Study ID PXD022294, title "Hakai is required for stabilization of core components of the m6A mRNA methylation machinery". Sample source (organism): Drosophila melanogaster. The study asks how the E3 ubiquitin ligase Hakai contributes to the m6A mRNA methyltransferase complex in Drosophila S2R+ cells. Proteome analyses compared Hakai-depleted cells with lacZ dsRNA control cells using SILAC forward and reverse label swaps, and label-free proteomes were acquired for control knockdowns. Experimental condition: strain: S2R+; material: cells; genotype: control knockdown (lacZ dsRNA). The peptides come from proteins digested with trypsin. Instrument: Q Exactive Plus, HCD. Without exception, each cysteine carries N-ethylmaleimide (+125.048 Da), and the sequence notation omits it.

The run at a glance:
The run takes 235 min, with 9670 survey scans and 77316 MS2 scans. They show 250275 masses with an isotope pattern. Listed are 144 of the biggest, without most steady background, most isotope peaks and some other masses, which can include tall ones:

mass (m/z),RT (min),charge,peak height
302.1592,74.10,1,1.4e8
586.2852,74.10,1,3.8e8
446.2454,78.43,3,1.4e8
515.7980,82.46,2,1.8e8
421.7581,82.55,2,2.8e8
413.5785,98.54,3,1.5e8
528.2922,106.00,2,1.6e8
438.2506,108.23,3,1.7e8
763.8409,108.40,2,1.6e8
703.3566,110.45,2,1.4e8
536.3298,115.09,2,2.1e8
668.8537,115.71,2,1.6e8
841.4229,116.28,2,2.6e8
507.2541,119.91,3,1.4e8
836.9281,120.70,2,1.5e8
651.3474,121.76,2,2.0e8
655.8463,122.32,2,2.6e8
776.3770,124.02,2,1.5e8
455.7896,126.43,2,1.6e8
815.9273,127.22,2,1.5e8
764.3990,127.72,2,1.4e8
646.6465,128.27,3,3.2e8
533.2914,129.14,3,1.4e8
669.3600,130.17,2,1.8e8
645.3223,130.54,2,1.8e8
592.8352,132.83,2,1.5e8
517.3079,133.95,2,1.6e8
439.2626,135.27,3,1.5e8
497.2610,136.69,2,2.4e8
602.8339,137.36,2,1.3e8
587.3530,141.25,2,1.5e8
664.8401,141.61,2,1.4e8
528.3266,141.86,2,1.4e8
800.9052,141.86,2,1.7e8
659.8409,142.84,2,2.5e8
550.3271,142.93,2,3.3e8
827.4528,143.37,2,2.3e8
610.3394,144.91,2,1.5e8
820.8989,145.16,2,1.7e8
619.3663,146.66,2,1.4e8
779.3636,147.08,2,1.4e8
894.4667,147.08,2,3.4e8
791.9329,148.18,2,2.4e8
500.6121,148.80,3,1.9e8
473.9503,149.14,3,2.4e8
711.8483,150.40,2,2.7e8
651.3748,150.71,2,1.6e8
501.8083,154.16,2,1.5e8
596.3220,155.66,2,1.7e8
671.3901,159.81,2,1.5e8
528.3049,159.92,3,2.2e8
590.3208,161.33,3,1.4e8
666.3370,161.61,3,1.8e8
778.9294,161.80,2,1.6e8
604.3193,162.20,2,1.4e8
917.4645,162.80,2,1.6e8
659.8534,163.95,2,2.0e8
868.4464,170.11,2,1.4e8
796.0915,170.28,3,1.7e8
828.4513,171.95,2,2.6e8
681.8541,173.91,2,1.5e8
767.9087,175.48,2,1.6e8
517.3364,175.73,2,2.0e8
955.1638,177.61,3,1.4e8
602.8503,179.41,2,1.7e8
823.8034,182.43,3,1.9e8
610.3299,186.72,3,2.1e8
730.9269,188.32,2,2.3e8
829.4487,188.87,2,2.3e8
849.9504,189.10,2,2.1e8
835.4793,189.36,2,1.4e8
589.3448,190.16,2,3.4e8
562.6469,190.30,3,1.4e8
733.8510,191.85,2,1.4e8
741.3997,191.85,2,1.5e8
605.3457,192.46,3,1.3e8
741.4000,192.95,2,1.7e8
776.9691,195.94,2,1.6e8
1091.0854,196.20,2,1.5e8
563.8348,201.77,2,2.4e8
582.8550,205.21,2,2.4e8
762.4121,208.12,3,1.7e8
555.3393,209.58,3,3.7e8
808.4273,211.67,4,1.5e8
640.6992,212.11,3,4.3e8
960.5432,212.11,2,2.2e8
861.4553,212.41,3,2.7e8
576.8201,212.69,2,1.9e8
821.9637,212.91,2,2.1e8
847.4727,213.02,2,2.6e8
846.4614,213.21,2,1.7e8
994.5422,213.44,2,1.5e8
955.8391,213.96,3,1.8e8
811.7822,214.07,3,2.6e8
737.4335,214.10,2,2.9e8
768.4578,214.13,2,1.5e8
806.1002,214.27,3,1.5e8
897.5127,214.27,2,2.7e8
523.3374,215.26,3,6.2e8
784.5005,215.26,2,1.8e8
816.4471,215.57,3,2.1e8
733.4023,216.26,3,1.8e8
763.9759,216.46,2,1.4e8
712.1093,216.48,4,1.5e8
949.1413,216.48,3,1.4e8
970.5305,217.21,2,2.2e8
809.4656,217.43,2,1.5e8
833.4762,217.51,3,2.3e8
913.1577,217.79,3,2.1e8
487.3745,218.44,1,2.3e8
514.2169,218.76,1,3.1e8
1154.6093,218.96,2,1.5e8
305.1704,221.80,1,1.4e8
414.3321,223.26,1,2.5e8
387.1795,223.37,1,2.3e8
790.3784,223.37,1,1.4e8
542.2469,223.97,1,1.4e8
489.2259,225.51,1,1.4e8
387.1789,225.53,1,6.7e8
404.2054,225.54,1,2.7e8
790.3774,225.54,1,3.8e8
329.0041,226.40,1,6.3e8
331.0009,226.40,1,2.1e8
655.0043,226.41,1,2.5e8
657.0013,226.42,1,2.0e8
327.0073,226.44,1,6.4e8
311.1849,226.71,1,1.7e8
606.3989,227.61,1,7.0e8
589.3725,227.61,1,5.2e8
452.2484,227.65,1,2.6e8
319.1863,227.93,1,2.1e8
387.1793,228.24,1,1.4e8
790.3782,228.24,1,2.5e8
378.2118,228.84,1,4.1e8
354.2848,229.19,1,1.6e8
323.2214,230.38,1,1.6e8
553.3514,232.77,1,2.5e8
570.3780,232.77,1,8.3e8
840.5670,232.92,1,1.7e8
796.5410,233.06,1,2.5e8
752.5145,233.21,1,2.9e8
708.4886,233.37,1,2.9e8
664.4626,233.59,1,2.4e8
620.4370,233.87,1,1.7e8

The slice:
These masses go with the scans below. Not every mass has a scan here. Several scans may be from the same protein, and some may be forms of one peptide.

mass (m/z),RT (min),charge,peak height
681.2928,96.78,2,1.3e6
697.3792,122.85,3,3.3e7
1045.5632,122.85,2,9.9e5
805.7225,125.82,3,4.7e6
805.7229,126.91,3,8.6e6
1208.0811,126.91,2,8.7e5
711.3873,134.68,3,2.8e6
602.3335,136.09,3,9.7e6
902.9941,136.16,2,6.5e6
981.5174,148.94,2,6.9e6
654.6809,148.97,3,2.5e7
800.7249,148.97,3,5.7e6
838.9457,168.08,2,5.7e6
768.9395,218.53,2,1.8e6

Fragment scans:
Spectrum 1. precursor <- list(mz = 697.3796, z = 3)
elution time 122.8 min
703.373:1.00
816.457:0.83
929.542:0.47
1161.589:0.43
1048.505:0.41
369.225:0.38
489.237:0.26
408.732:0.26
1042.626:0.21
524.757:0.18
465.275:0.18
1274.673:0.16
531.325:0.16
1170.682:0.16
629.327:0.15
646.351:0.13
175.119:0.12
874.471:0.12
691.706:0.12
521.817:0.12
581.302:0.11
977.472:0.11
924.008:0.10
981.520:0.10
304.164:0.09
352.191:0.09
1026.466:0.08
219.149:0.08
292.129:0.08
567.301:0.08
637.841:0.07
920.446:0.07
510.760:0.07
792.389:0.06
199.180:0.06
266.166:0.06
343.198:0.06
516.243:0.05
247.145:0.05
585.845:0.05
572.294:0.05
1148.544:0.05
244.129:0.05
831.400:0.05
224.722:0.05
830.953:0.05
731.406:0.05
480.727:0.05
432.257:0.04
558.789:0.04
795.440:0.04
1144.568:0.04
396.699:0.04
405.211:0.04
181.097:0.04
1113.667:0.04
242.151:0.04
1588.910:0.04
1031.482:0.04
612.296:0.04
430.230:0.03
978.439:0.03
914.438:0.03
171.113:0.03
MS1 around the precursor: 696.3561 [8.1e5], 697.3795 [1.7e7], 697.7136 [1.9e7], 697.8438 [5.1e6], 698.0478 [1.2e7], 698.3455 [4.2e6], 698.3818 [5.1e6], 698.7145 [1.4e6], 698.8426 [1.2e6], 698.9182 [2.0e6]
Interpreted peaks: 175.119 y1, 304.164 y2, 432.257 y3, 531.325 y4, 266.166 y4^2+, 646.351 y5, 703.373 y6, 352.191 y6^2+, 816.457 y7, 408.732 y7^2+, 929.542 y8, 465.275 y8^2+, 1042.626 y9, 521.817 y9^2+, 1113.667 y10, 1170.682 y11, 585.845 y11^2+, 731.406 y13^2+, 795.440 y14^2+, 830.953 y15^2+, 874.471 y16^2+, 924.008 y17^2+, 981.520 y18^2+, 244.129 b2, 343.198 b3, 430.230 b4, 629.327 b6, 792.389 b7, 396.699 b7^2+, 920.446 b8, 977.472 b9, 489.237 b9^2+, 1048.505 b10, 524.757 b10^2+, 1161.589 b11, 581.302 b11^2+, 1274.673 b12, 637.841 b12^2+, 612.296 b6-17, 480.727 b9-17^2+, 1031.482 b10-17, 516.243 b10-17^2+, 1144.568 b11-17, 572.294 b11-18^2+, 691.706 precursor-17^3+, 171.113 int LG, 242.151 int GAL, 292.129 int QY
Candidates, best first: {"KDVSAQYQGALLLGDVKER": "99%"}
Further peaks fit a co-eluting peptide: FVGLM[Oxidation]SM[Oxidation]IDPPR/2 at m/z 697.84, with 247.145 b2, 369.225 y3, 831.400 y7, 978.439 y8, 1026.466 b9, 1148.544 y10

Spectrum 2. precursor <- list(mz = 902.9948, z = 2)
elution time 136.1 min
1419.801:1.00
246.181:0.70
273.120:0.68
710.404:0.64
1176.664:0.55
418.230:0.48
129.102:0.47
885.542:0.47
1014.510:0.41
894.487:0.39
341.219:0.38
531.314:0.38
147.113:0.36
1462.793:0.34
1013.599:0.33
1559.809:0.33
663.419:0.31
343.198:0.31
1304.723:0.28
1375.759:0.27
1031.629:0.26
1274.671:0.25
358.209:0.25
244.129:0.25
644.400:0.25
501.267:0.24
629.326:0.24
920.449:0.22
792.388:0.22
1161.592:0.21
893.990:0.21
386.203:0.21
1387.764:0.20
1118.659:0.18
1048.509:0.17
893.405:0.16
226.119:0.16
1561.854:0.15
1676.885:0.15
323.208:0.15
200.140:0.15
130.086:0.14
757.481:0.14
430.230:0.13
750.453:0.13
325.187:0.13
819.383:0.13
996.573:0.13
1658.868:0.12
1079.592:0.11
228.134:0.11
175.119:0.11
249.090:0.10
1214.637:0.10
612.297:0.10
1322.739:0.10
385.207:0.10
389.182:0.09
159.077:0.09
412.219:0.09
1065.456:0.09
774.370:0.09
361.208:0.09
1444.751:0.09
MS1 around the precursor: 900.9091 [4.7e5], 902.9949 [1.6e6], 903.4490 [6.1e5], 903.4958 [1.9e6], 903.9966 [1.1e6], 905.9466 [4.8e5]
Relative to scan 1, this peptide measures about 285.14 Da lighter. Shared peaks include scan 1's b3, b4, b6, b7, b8, b10, b11 and b12. Shifted by that mass: scan 1's y3 to 147.113 (y1 here), y4 to 246.181 (y2 here), y5 to 361.208 (y3 here), y6 to 418.230 (y4 here), y7 to 531.314 (y5 here).
Interpreted peaks: 147.113 y1, 246.181 y2, 361.208 y3, 418.230 y4, 531.314 y5, 644.400 y6, 757.481 y7, 885.542 y9, 1013.599 y10, 1176.664 y11, 1304.723 y12, 1375.759 y13, 1462.793 y14, 1561.854 y15, 1676.885 y16, 244.129 b2, 343.198 b3, 430.230 b4, 501.267 b5, 629.326 b6, 792.388 b7, 920.449 b8, 1048.509 b10, 1161.592 b11, 1274.671 b12, 1387.764 b13, 1559.809 b15, 1658.868 b16, 129.102 y1-18, 130.086 y1-17, 996.573 y10-17, 226.119 b2-18, 325.187 b3-18, 412.219 b4-18, 612.297 b6-17, 893.990 precursor-18^2+, 894.487 precursor-17^2+, 385.207 int LGDV
Candidates, best first: {"KDVSAQYQGALLLGDVK": "99%"}
Further peaks fit a co-eluting peptide: SANLPGFSPALSPPKPPK/2 at m/z 903.00, with 159.077 b2, 273.120 b3, 341.219 y3, 386.203 b4, 663.419 y6, 750.453 y7, 1031.629 y10, 1118.659 y11, 1322.739 y13, 1419.801 y14

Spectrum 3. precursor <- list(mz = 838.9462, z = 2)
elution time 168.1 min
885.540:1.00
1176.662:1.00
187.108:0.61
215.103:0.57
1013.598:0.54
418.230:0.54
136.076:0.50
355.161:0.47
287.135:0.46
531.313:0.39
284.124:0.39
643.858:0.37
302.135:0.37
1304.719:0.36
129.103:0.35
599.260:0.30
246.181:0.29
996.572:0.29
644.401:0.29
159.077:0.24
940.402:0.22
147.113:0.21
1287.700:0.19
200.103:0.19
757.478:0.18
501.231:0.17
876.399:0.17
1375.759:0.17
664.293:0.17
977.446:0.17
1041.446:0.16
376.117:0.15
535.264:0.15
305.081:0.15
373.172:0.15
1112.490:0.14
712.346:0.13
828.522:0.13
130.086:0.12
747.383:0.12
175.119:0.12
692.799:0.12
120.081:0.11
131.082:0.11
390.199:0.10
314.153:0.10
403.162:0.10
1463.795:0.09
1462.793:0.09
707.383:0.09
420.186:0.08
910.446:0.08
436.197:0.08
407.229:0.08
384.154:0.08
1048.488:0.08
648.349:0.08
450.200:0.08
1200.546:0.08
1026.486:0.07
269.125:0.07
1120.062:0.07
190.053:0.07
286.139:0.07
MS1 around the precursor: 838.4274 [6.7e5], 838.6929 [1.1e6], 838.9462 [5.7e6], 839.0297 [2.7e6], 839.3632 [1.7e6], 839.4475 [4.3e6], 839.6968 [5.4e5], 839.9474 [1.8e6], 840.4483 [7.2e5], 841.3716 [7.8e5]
Relative to scan 2, the neutral mass is about 128.10 Da lighter. The peaks in common include scan 2's y6, y7, y9, y10, y11, y12, y13 and y14. Shifted by that mass: scan 2's b3 to 215.103 (b2 here), b4 to 302.135 (b3 here), b5 to 373.172 (b4 here), b6 to 501.231 (b5 here), b7 to 664.293 (b6 here).
Interpreted peaks: 147.113 y1, 246.181 y2, 418.230 y4, 531.313 y5, 644.401 y6, 757.478 y7, 828.522 y8, 885.540 y9, 1013.598 y10, 1176.662 y11, 1304.719 y12, 1375.759 y13, 1462.793 y14, 215.103 b2, 302.135 b3, 373.172 b4, 501.231 b5, 664.293 b6, 129.103 y1-18, 130.086 y1-17, 996.572 y10-17, 1287.700 y12-17, 643.858 y12-18^2+, 284.124 b3-18, 355.161 b4-18, 187.108 a2, 131.082 int SA-28, 159.077 int SA, 200.103 int AQ, 269.125 int SAQ-18, 286.139 int LGD, 287.135 int SAQ, 420.186 int QYQ, 450.200 int SAQY, 136.076 immonium Y, 1463.795 y14 iso1
Candidates, best first: {"DVSAQYQGALLLGDVK": "99%"}

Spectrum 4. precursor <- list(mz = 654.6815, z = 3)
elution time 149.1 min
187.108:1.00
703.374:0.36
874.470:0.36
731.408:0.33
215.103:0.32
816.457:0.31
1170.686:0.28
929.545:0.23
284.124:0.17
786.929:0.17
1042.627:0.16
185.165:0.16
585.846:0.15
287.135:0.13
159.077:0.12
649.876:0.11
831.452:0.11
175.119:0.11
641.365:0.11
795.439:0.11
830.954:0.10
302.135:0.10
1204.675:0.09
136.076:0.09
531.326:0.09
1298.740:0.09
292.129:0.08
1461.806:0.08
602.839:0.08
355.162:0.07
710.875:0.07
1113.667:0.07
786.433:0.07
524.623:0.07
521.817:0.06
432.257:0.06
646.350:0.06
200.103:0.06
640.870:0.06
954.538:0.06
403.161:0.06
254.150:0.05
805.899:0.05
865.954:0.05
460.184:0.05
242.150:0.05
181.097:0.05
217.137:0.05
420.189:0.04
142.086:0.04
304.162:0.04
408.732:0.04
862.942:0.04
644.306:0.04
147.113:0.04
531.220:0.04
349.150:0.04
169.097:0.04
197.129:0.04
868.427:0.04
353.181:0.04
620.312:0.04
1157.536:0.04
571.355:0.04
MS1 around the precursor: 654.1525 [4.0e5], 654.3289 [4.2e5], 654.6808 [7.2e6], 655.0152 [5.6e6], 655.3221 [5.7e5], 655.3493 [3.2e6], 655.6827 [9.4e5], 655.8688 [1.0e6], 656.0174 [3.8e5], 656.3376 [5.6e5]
Compared with scan 1, this peptide measures about 128.09 Da lighter. Shared peaks include that scan's y9^2+, y10, y11, y11^2+, y13^2+, y14^2+, y15^2+ and y16^2+. Moved by the same mass: that scan's b3 to 215.103 (b2 here), b4 to 302.135 (b3 here).
Interpreted peaks: 175.119 y1, 304.162 y2, 432.257 y3, 531.326 y4, 646.350 y5, 703.374 y6, 816.457 y7, 408.732 y7^2+, 929.545 y8, 1042.627 y9, 521.817 y9^2+, 1113.667 y10, 1170.686 y11, 585.846 y11^2+, 1298.740 y12, 649.876 y12^2+, 1461.806 y13, 731.408 y13^2+, 795.439 y14^2+, 830.954 y15^2+, 874.470 y16^2+, 215.103 b2, 302.135 b3, 287.135 y2-17, 640.870 y12-18^2+, 641.365 y12-17^2+, 786.433 y14-18^2+, 786.929 y14-17^2+, 865.954 y16-17^2+, 284.124 b3-18, 355.162 b4-18, 187.108 a2, 159.077 int SA, 200.103 int AQ, 242.150 int GAL, 292.129 int QY, 349.150 int YQG, 420.189 int QYQ, 136.076 immonium Y, 831.452 y15^2+ iso1
Candidates, best first: {"DVSAQYQGALLLGDVKER": "99%"}

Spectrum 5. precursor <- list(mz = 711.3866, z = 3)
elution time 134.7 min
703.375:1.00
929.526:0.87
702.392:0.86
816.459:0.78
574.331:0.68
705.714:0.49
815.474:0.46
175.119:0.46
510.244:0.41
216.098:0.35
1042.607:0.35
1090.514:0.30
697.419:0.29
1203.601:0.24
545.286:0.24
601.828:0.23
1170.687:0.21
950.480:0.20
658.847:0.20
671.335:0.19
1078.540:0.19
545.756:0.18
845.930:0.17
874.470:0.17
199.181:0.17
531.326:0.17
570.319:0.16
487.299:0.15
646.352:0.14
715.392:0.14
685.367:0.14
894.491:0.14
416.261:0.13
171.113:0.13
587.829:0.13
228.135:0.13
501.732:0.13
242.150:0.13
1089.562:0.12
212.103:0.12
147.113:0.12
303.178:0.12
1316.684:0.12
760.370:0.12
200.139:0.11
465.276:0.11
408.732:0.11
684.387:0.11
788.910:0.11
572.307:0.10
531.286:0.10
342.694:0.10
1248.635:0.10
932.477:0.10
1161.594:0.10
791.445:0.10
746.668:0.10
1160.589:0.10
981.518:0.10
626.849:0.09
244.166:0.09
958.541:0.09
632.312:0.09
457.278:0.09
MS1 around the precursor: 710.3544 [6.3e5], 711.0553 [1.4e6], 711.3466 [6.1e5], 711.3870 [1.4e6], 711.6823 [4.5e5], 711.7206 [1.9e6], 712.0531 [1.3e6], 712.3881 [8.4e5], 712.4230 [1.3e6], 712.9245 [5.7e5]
Relative to scan 1, the neutral mass is about 42.02 Da heavier. Recurring here: that scan's y5, y6, y7, y7^2+, y8^2+, y11, y16^2+ and y18^2+. Shifted by that mass, divided by the ion's charge: scan 1's b6 to 671.335, b9^2+ to 510.244, b10 to 1090.514, b10^2+ to 545.756, b11 to 1203.601.
Interpreted peaks: 175.119 y1, 531.326 y4, 646.352 y5, 703.375 y6, 816.459 y7, 408.732 y7^2+, 465.276 y8^2+, 1170.687 y11, 874.470 y16^2+, 981.518 y18^2+, 171.113 b1, 671.335 b6, 510.244 b9^2+, 1090.514 b10, 545.756 b10^2+, 1203.601 b11, 1316.684 b12, 658.847 b12^2+, 715.392 b13^2+, 685.367 y6-18, 501.732 b9-17^2+, 705.714 precursor-17^3+, 242.150 int GAL
Candidates, best first: {"[Acetyl]-KDVSAQYQGALLLGDVKER": "90%"}
Further peaks fit a co-eluting peptide: SQKLDKM[Oxidation]ELLNLQSALQR/3 at m/z 711.06, with 216.098 b2, 303.178 y2, 416.261 y3, 457.278 b4, 487.299 y4, 572.307 b5, 574.331 y5, 702.392 y6, 815.474 y7, 1042.607 y9, 1089.562 b9

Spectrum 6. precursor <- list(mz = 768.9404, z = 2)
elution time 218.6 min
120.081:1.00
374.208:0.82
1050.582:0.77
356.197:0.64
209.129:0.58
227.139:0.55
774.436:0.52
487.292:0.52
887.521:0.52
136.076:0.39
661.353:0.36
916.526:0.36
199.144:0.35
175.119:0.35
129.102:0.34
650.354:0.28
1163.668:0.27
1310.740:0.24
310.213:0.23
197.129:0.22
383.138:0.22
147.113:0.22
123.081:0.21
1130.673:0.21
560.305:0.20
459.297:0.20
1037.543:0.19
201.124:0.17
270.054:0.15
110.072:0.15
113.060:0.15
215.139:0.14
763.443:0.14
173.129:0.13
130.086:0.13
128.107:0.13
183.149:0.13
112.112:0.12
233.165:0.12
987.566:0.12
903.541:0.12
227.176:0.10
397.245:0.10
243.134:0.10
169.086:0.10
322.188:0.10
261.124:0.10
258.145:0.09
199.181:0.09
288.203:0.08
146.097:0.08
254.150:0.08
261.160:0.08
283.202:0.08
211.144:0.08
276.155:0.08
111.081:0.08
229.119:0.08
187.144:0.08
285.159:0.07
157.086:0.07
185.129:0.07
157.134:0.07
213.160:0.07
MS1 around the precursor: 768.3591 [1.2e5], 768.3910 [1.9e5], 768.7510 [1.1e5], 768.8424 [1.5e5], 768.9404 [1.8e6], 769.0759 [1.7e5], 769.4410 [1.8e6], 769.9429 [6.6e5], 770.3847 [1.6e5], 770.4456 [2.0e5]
Interpreted peaks: 147.113 y1, 276.155 y2, 560.305 y5, 661.353 y6, 774.436 y7, 887.521 y8, 1050.582 y9, 1163.668 y10, 1310.740 y11, 227.139 b2, 374.208 b3, 487.292 b4, 650.354 b5, 763.443 b6, 129.102 y1-18, 130.086 y1-17, 258.145 y2-18, 209.129 b2-18, 356.197 b3-18, 112.112 a1, 199.144 a2, 459.297 a4, 187.144 int IT-28, 197.129 int IT-18, 199.181 int LI-28, 215.139 int IT, 227.176 int LI, 233.165 int FL-28, 243.134 int LE, 261.160 int FL, 120.081 immonium F, 136.076 immonium Y
Candidates, best first: {"[Delta:H(2)C(2)]-LSFLYLITGNLEK": "90%"}

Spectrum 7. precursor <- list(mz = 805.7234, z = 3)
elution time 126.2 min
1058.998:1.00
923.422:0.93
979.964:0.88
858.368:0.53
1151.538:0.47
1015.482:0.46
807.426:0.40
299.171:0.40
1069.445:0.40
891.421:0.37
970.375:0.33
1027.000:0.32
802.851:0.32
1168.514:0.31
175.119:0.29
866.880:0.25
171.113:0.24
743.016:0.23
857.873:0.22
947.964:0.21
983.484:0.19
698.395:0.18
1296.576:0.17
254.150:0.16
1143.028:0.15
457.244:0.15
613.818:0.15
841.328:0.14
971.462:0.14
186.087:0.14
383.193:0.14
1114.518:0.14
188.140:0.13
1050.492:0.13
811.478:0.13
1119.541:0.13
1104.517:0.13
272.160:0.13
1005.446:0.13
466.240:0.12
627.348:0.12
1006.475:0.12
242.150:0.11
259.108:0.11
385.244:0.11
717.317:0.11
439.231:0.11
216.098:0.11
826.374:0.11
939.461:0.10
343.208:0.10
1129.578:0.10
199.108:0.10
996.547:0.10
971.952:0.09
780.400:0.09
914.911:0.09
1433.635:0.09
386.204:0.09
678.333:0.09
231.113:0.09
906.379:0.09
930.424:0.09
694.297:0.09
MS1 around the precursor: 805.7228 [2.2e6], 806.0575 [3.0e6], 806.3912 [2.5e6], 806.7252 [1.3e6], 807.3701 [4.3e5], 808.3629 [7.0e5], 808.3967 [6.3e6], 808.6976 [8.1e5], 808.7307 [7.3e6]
Interpreted peaks: 175.119 y1, 466.240 y3, 694.297 y4, 841.328 y5, 970.375 y6, 1069.445 y7, 1168.514 y8, 1296.576 y9, 1433.635 y10, 717.317 y10^2+, 802.851 y12^2+, 866.880 y13^2+, 923.422 y14^2+, 979.964 y15^2+, 1015.482 y16^2+, 1058.998 y17^2+, 1151.538 y19^2+, 171.113 b2, 299.171 b3, 386.204 b4, 457.244 b5, 906.379 y6-64, 1005.446 y7-64, 1104.517 y8-64, 857.873 y13-18^2+, 858.368 y13-17^2+, 891.421 y14-64^2+, 914.911 y14-17^2+, 947.964 y15-64^2+, 983.484 y16-64^2+, 1006.475 y16-18^2+, 1027.000 y17-64^2+, 1050.492 y17-17^2+, 1114.518 y18-17^2+, 1119.541 y19-64^2+, 1143.028 y19-17^2+, 439.231 b5-18, 186.087 int GQ, 216.098 int QS, 242.150 int LQ, 254.150 int SAL-18, 272.160 int SAL, 385.244 int SALL
Candidates, best first: {"LGQSALLQGNHQVVEM[Oxidation]CYQR": "99%"}

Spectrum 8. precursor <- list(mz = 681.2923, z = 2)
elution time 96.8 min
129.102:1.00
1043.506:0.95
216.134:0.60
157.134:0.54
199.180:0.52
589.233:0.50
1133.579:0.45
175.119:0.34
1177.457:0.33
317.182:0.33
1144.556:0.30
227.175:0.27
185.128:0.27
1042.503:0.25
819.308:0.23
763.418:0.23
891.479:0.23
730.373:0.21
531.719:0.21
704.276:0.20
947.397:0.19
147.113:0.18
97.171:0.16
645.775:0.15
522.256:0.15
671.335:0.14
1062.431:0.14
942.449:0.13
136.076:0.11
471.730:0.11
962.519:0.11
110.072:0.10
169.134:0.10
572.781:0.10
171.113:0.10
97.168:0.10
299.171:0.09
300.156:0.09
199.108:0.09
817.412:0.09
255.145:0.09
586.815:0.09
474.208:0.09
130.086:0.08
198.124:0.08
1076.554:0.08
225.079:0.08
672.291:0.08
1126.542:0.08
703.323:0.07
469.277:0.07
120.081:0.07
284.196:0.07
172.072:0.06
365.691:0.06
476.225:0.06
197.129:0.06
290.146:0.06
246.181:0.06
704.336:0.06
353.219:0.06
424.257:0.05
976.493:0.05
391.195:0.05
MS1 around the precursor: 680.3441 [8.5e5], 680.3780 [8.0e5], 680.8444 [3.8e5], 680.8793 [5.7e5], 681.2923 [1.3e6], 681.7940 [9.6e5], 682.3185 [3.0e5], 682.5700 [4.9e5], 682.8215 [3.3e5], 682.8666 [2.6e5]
Interpreted peaks: 175.119 y1, 290.146 y2, 476.225 y3, 704.276 y4, 819.308 y5, 947.397 y6, 474.208 y6^2+, 1062.431 y7, 531.719 y7^2+, 1177.457 y8, 589.233 y8^2+, 645.775 y9^2+, 185.128 b2, 300.156 b3, 157.134 a2, 672.291 precursor-18^2+
Candidates, best first: {"ALDDKDCWDR": "99%"}
Further peaks fit a co-eluting peptide: LLGNAQSSTELVK/2 at m/z 680.38, with 147.113 y1, 227.175 b2, 246.181 y2, 284.196 b3, 469.277 b5, 763.418 y7, 891.479 y8, 962.519 y9, 1076.554 y10, 1133.579 y11

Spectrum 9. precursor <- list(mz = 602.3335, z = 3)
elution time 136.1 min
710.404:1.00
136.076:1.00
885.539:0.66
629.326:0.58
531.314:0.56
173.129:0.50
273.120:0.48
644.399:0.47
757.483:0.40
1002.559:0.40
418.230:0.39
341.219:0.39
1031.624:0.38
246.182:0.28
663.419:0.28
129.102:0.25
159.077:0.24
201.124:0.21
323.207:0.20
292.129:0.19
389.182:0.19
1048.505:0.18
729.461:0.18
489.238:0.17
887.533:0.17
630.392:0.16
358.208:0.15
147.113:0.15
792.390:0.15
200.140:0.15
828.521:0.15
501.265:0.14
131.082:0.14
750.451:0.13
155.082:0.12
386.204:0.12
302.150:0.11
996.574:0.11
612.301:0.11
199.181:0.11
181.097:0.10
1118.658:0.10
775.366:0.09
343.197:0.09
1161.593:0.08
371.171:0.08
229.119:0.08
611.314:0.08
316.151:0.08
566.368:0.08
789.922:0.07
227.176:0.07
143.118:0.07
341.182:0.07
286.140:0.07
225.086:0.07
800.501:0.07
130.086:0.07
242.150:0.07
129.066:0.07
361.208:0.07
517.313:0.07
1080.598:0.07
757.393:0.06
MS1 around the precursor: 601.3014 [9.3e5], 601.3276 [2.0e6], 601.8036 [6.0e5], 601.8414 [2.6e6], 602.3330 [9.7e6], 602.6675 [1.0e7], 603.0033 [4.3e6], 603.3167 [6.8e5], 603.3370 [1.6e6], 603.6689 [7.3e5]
The same neutral mass as scan 2, at another charge and at about the same time. Recurring here: scan 2's y1, y2, y3, y4, y5, y6, y7 and y9.
Interpreted peaks: 147.113 y1, 246.182 y2, 361.208 y3, 418.230 y4, 531.314 y5, 644.399 y6, 757.483 y7, 828.521 y8, 885.539 y9, 343.197 b3, 501.265 b5, 629.326 b6, 792.390 b7, 489.238 b9^2+, 1048.505 b10, 1161.593 b11, 129.102 y1-18, 130.086 y1-17, 996.574 y10-17, 611.314 b6-18, 612.301 b6-17, 775.366 b7-17, 129.066 int GA, 131.082 int SA-28, 159.077 int SA, 199.181 int LL-28, 227.176 int LL, 242.150 int GAL, 286.140 int LGD, 292.129 int QY, 386.204 int VSAQ, 136.076 immonium Y
Candidates, best first: {"KDVSAQYQGALLLGDVK": "99%"}
Further peaks fit a co-eluting peptide: SIDSAVLQTIR/2 at m/z 601.84, with 201.124 b2, 316.151 b3, 517.313 y4, 630.392 y5, 729.461 y6, 800.501 y7, 887.533 y8, 1002.559 y9

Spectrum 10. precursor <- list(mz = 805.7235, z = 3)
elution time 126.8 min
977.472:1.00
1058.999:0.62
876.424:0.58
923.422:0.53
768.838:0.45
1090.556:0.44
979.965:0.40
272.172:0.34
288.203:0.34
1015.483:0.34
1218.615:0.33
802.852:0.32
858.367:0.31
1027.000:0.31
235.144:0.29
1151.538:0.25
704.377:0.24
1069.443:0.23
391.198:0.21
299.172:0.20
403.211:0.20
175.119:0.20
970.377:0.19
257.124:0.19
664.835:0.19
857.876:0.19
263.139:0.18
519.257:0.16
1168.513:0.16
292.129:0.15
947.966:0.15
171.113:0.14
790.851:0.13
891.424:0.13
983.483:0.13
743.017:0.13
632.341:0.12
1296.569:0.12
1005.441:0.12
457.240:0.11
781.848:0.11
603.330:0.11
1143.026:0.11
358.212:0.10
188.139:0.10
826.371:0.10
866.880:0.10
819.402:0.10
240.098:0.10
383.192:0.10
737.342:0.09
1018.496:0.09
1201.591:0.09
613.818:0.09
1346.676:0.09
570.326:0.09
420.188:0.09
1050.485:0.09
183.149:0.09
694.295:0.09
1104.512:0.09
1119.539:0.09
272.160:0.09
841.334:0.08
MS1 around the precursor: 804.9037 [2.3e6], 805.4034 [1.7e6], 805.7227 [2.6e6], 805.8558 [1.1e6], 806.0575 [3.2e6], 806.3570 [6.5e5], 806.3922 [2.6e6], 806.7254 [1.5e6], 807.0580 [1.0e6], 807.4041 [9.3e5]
Same precursor as scan 7. Shared peaks include that scan's y9, y12^2+, y13^2+, y14^2+, y15^2+, y16^2+, y17^2+ and y19^2+.
Interpreted peaks: 175.119 y1, 694.295 y4, 841.334 y5, 970.377 y6, 1069.443 y7, 1168.513 y8, 1296.569 y9, 802.852 y12^2+, 866.880 y13^2+, 923.422 y14^2+, 979.965 y15^2+, 1015.483 y16^2+, 1058.999 y17^2+, 1151.538 y19^2+, 171.113 b2, 299.172 b3, 457.240 b5, 570.326 b6, 1005.441 y7-64, 1104.512 y8-64, 857.876 y13-18^2+, 858.367 y13-17^2+, 891.424 y14-64^2+, 947.966 y15-64^2+, 983.483 y16-64^2+, 1027.000 y17-64^2+, 1050.485 y17-17^2+, 1119.539 y19-64^2+, 1143.026 y19-17^2+, 272.160 int SAL
Candidates, best first: {"LGQSALLQGNHQVVEM[Oxidation]CYQR": "99%"}
Further peaks fit a co-eluting peptide: VYQQLTGDTSLMPR/2 at m/z 804.91, with 263.139 b2, 272.172 y2, 391.198 b3, 403.211 y3, 519.257 b4, 603.330 y5, 632.341 b5, 704.377 y6, 819.402 y7, 876.424 y8, 977.472 y9, 1090.556 y10, 1218.615 y11, 1346.676 y12

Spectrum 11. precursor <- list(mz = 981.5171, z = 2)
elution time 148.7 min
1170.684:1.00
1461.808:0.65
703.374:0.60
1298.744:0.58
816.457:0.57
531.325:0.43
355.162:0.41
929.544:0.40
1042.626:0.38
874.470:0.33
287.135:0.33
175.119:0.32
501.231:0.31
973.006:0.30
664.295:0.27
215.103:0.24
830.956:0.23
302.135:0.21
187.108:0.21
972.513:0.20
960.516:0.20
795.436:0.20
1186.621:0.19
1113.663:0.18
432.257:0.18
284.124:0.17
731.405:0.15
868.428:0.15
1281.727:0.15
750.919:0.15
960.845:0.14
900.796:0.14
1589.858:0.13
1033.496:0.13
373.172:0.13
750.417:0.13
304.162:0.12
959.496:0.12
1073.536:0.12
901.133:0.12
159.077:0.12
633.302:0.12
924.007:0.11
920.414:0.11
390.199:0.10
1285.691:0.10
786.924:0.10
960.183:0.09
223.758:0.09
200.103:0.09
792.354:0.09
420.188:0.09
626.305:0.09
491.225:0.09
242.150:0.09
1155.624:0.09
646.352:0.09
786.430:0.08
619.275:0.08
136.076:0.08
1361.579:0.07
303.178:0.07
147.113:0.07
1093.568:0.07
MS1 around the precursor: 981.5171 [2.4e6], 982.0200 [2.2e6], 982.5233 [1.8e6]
The same neutral mass as scan 4, at another charge and at about the same time. Shared peaks include that scan's y10, y11, y12, y13, y13^2+, y14^2+, y15^2+ and y16^2+.
Interpreted peaks: 175.119 y1, 304.162 y2, 432.257 y3, 531.325 y4, 646.352 y5, 703.374 y6, 816.457 y7, 929.544 y8, 1042.626 y9, 1113.663 y10, 1170.684 y11, 1298.744 y12, 1461.808 y13, 731.405 y13^2+, 1589.858 y14, 795.436 y14^2+, 830.956 y15^2+, 874.470 y16^2+, 924.007 y17^2+, 215.103 b2, 302.135 b3, 373.172 b4, 501.231 b5, 664.295 b6, 792.354 b7, 920.414 b9, 1033.496 b10, 287.135 y2-17, 1281.727 y12-17, 786.430 y14-18^2+, 786.924 y14-17^2+, 284.124 b3-18, 355.162 b4-18, 187.108 a2, 972.513 precursor-18^2+, 973.006 precursor-17^2+, 159.077 int SA, 200.103 int AQ, 242.150 int GAL, 420.188 int QYQ, 491.225 int AQYQ, 136.076 immonium Y
Candidates, best first: {"DVSAQYQGALLLGDVKER": "99%"}

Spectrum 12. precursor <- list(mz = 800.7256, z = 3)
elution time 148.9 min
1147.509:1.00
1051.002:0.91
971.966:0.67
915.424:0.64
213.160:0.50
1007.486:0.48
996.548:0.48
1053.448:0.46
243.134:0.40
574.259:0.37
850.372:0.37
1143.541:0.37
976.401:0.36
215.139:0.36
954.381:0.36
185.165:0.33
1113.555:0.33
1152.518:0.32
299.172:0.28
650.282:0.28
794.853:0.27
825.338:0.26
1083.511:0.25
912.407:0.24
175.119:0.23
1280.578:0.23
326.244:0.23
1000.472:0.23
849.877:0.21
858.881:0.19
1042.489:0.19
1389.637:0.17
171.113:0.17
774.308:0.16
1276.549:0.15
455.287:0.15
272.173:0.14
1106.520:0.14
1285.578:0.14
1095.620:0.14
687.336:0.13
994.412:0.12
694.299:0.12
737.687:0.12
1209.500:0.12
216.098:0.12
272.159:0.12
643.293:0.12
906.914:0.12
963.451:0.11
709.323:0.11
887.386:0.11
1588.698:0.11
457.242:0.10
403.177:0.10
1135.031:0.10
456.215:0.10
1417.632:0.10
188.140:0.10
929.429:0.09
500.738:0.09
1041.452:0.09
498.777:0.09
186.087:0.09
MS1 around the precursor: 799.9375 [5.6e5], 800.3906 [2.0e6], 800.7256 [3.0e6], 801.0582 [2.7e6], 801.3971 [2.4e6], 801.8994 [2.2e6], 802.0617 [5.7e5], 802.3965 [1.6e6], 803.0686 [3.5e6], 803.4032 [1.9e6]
Interpreted peaks: 175.119 y1, 694.299 y4, 825.338 y5, 954.381 y6, 1053.448 y7, 1152.518 y8, 1280.578 y9, 1417.632 y10, 709.323 y10^2+, 1588.698 y12, 794.853 y12^2+, 858.881 y13^2+, 915.424 y14^2+, 971.966 y15^2+, 1007.486 y16^2+, 1051.002 y17^2+, 1143.541 y19^2+, 171.113 b2, 299.172 b3, 457.242 b5, 849.877 y13-18^2+, 850.372 y13-17^2+, 906.914 y14-17^2+, 963.451 y15-17^2+, 1042.489 y17-17^2+, 1106.520 y18-17^2+, 1135.031 y19-17^2+, 186.087 int GQ, 216.098 int QS, 272.159 int SAL
Candidates, best first: {"LGQSALLQGNHQVVEMCYQR at M+1": "99%"}

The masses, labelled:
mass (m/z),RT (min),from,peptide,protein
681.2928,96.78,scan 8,ALDDKDCWDR,alphaCOP
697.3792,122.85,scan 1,KDVSAQYQGALLLGDVKER,alphaCOP
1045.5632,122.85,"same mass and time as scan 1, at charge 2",KDVSAQYQGALLLGDVKER,alphaCOP
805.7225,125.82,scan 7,LGQSALLQGNHQVVEM[Oxidation]CYQR,alphaCOP
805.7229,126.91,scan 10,LGQSALLQGNHQVVEM[Oxidation]CYQR,alphaCOP
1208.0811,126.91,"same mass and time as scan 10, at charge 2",LGQSALLQGNHQVVEM[Oxidation]CYQR,alphaCOP
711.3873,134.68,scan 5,[Acetyl]-KDVSAQYQGALLLGDVKER,alphaCOP
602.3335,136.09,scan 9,KDVSAQYQGALLLGDVK,alphaCOP
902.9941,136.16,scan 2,KDVSAQYQGALLLGDVK,alphaCOP
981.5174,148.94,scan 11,DVSAQYQGALLLGDVKER,alphaCOP
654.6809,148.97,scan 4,DVSAQYQGALLLGDVKER,alphaCOP
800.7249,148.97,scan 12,LGQSALLQGNHQVVEMCYQR at M+1,alphaCOP
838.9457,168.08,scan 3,DVSAQYQGALLLGDVK,alphaCOP
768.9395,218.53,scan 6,[Delta:H(2)C(2)]-LSFLYLITGNLEK,alphaCOP

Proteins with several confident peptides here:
- Scans 1, 2, 3, 4, 5, 6, 7, 8, 9, 10, 11 and 12: 7 peptides of Coatomer subunit alpha (alphaCOP, Q9W0B8). These scans cover residues 666-695, 702-714 and 726-744 of its 1234 residues.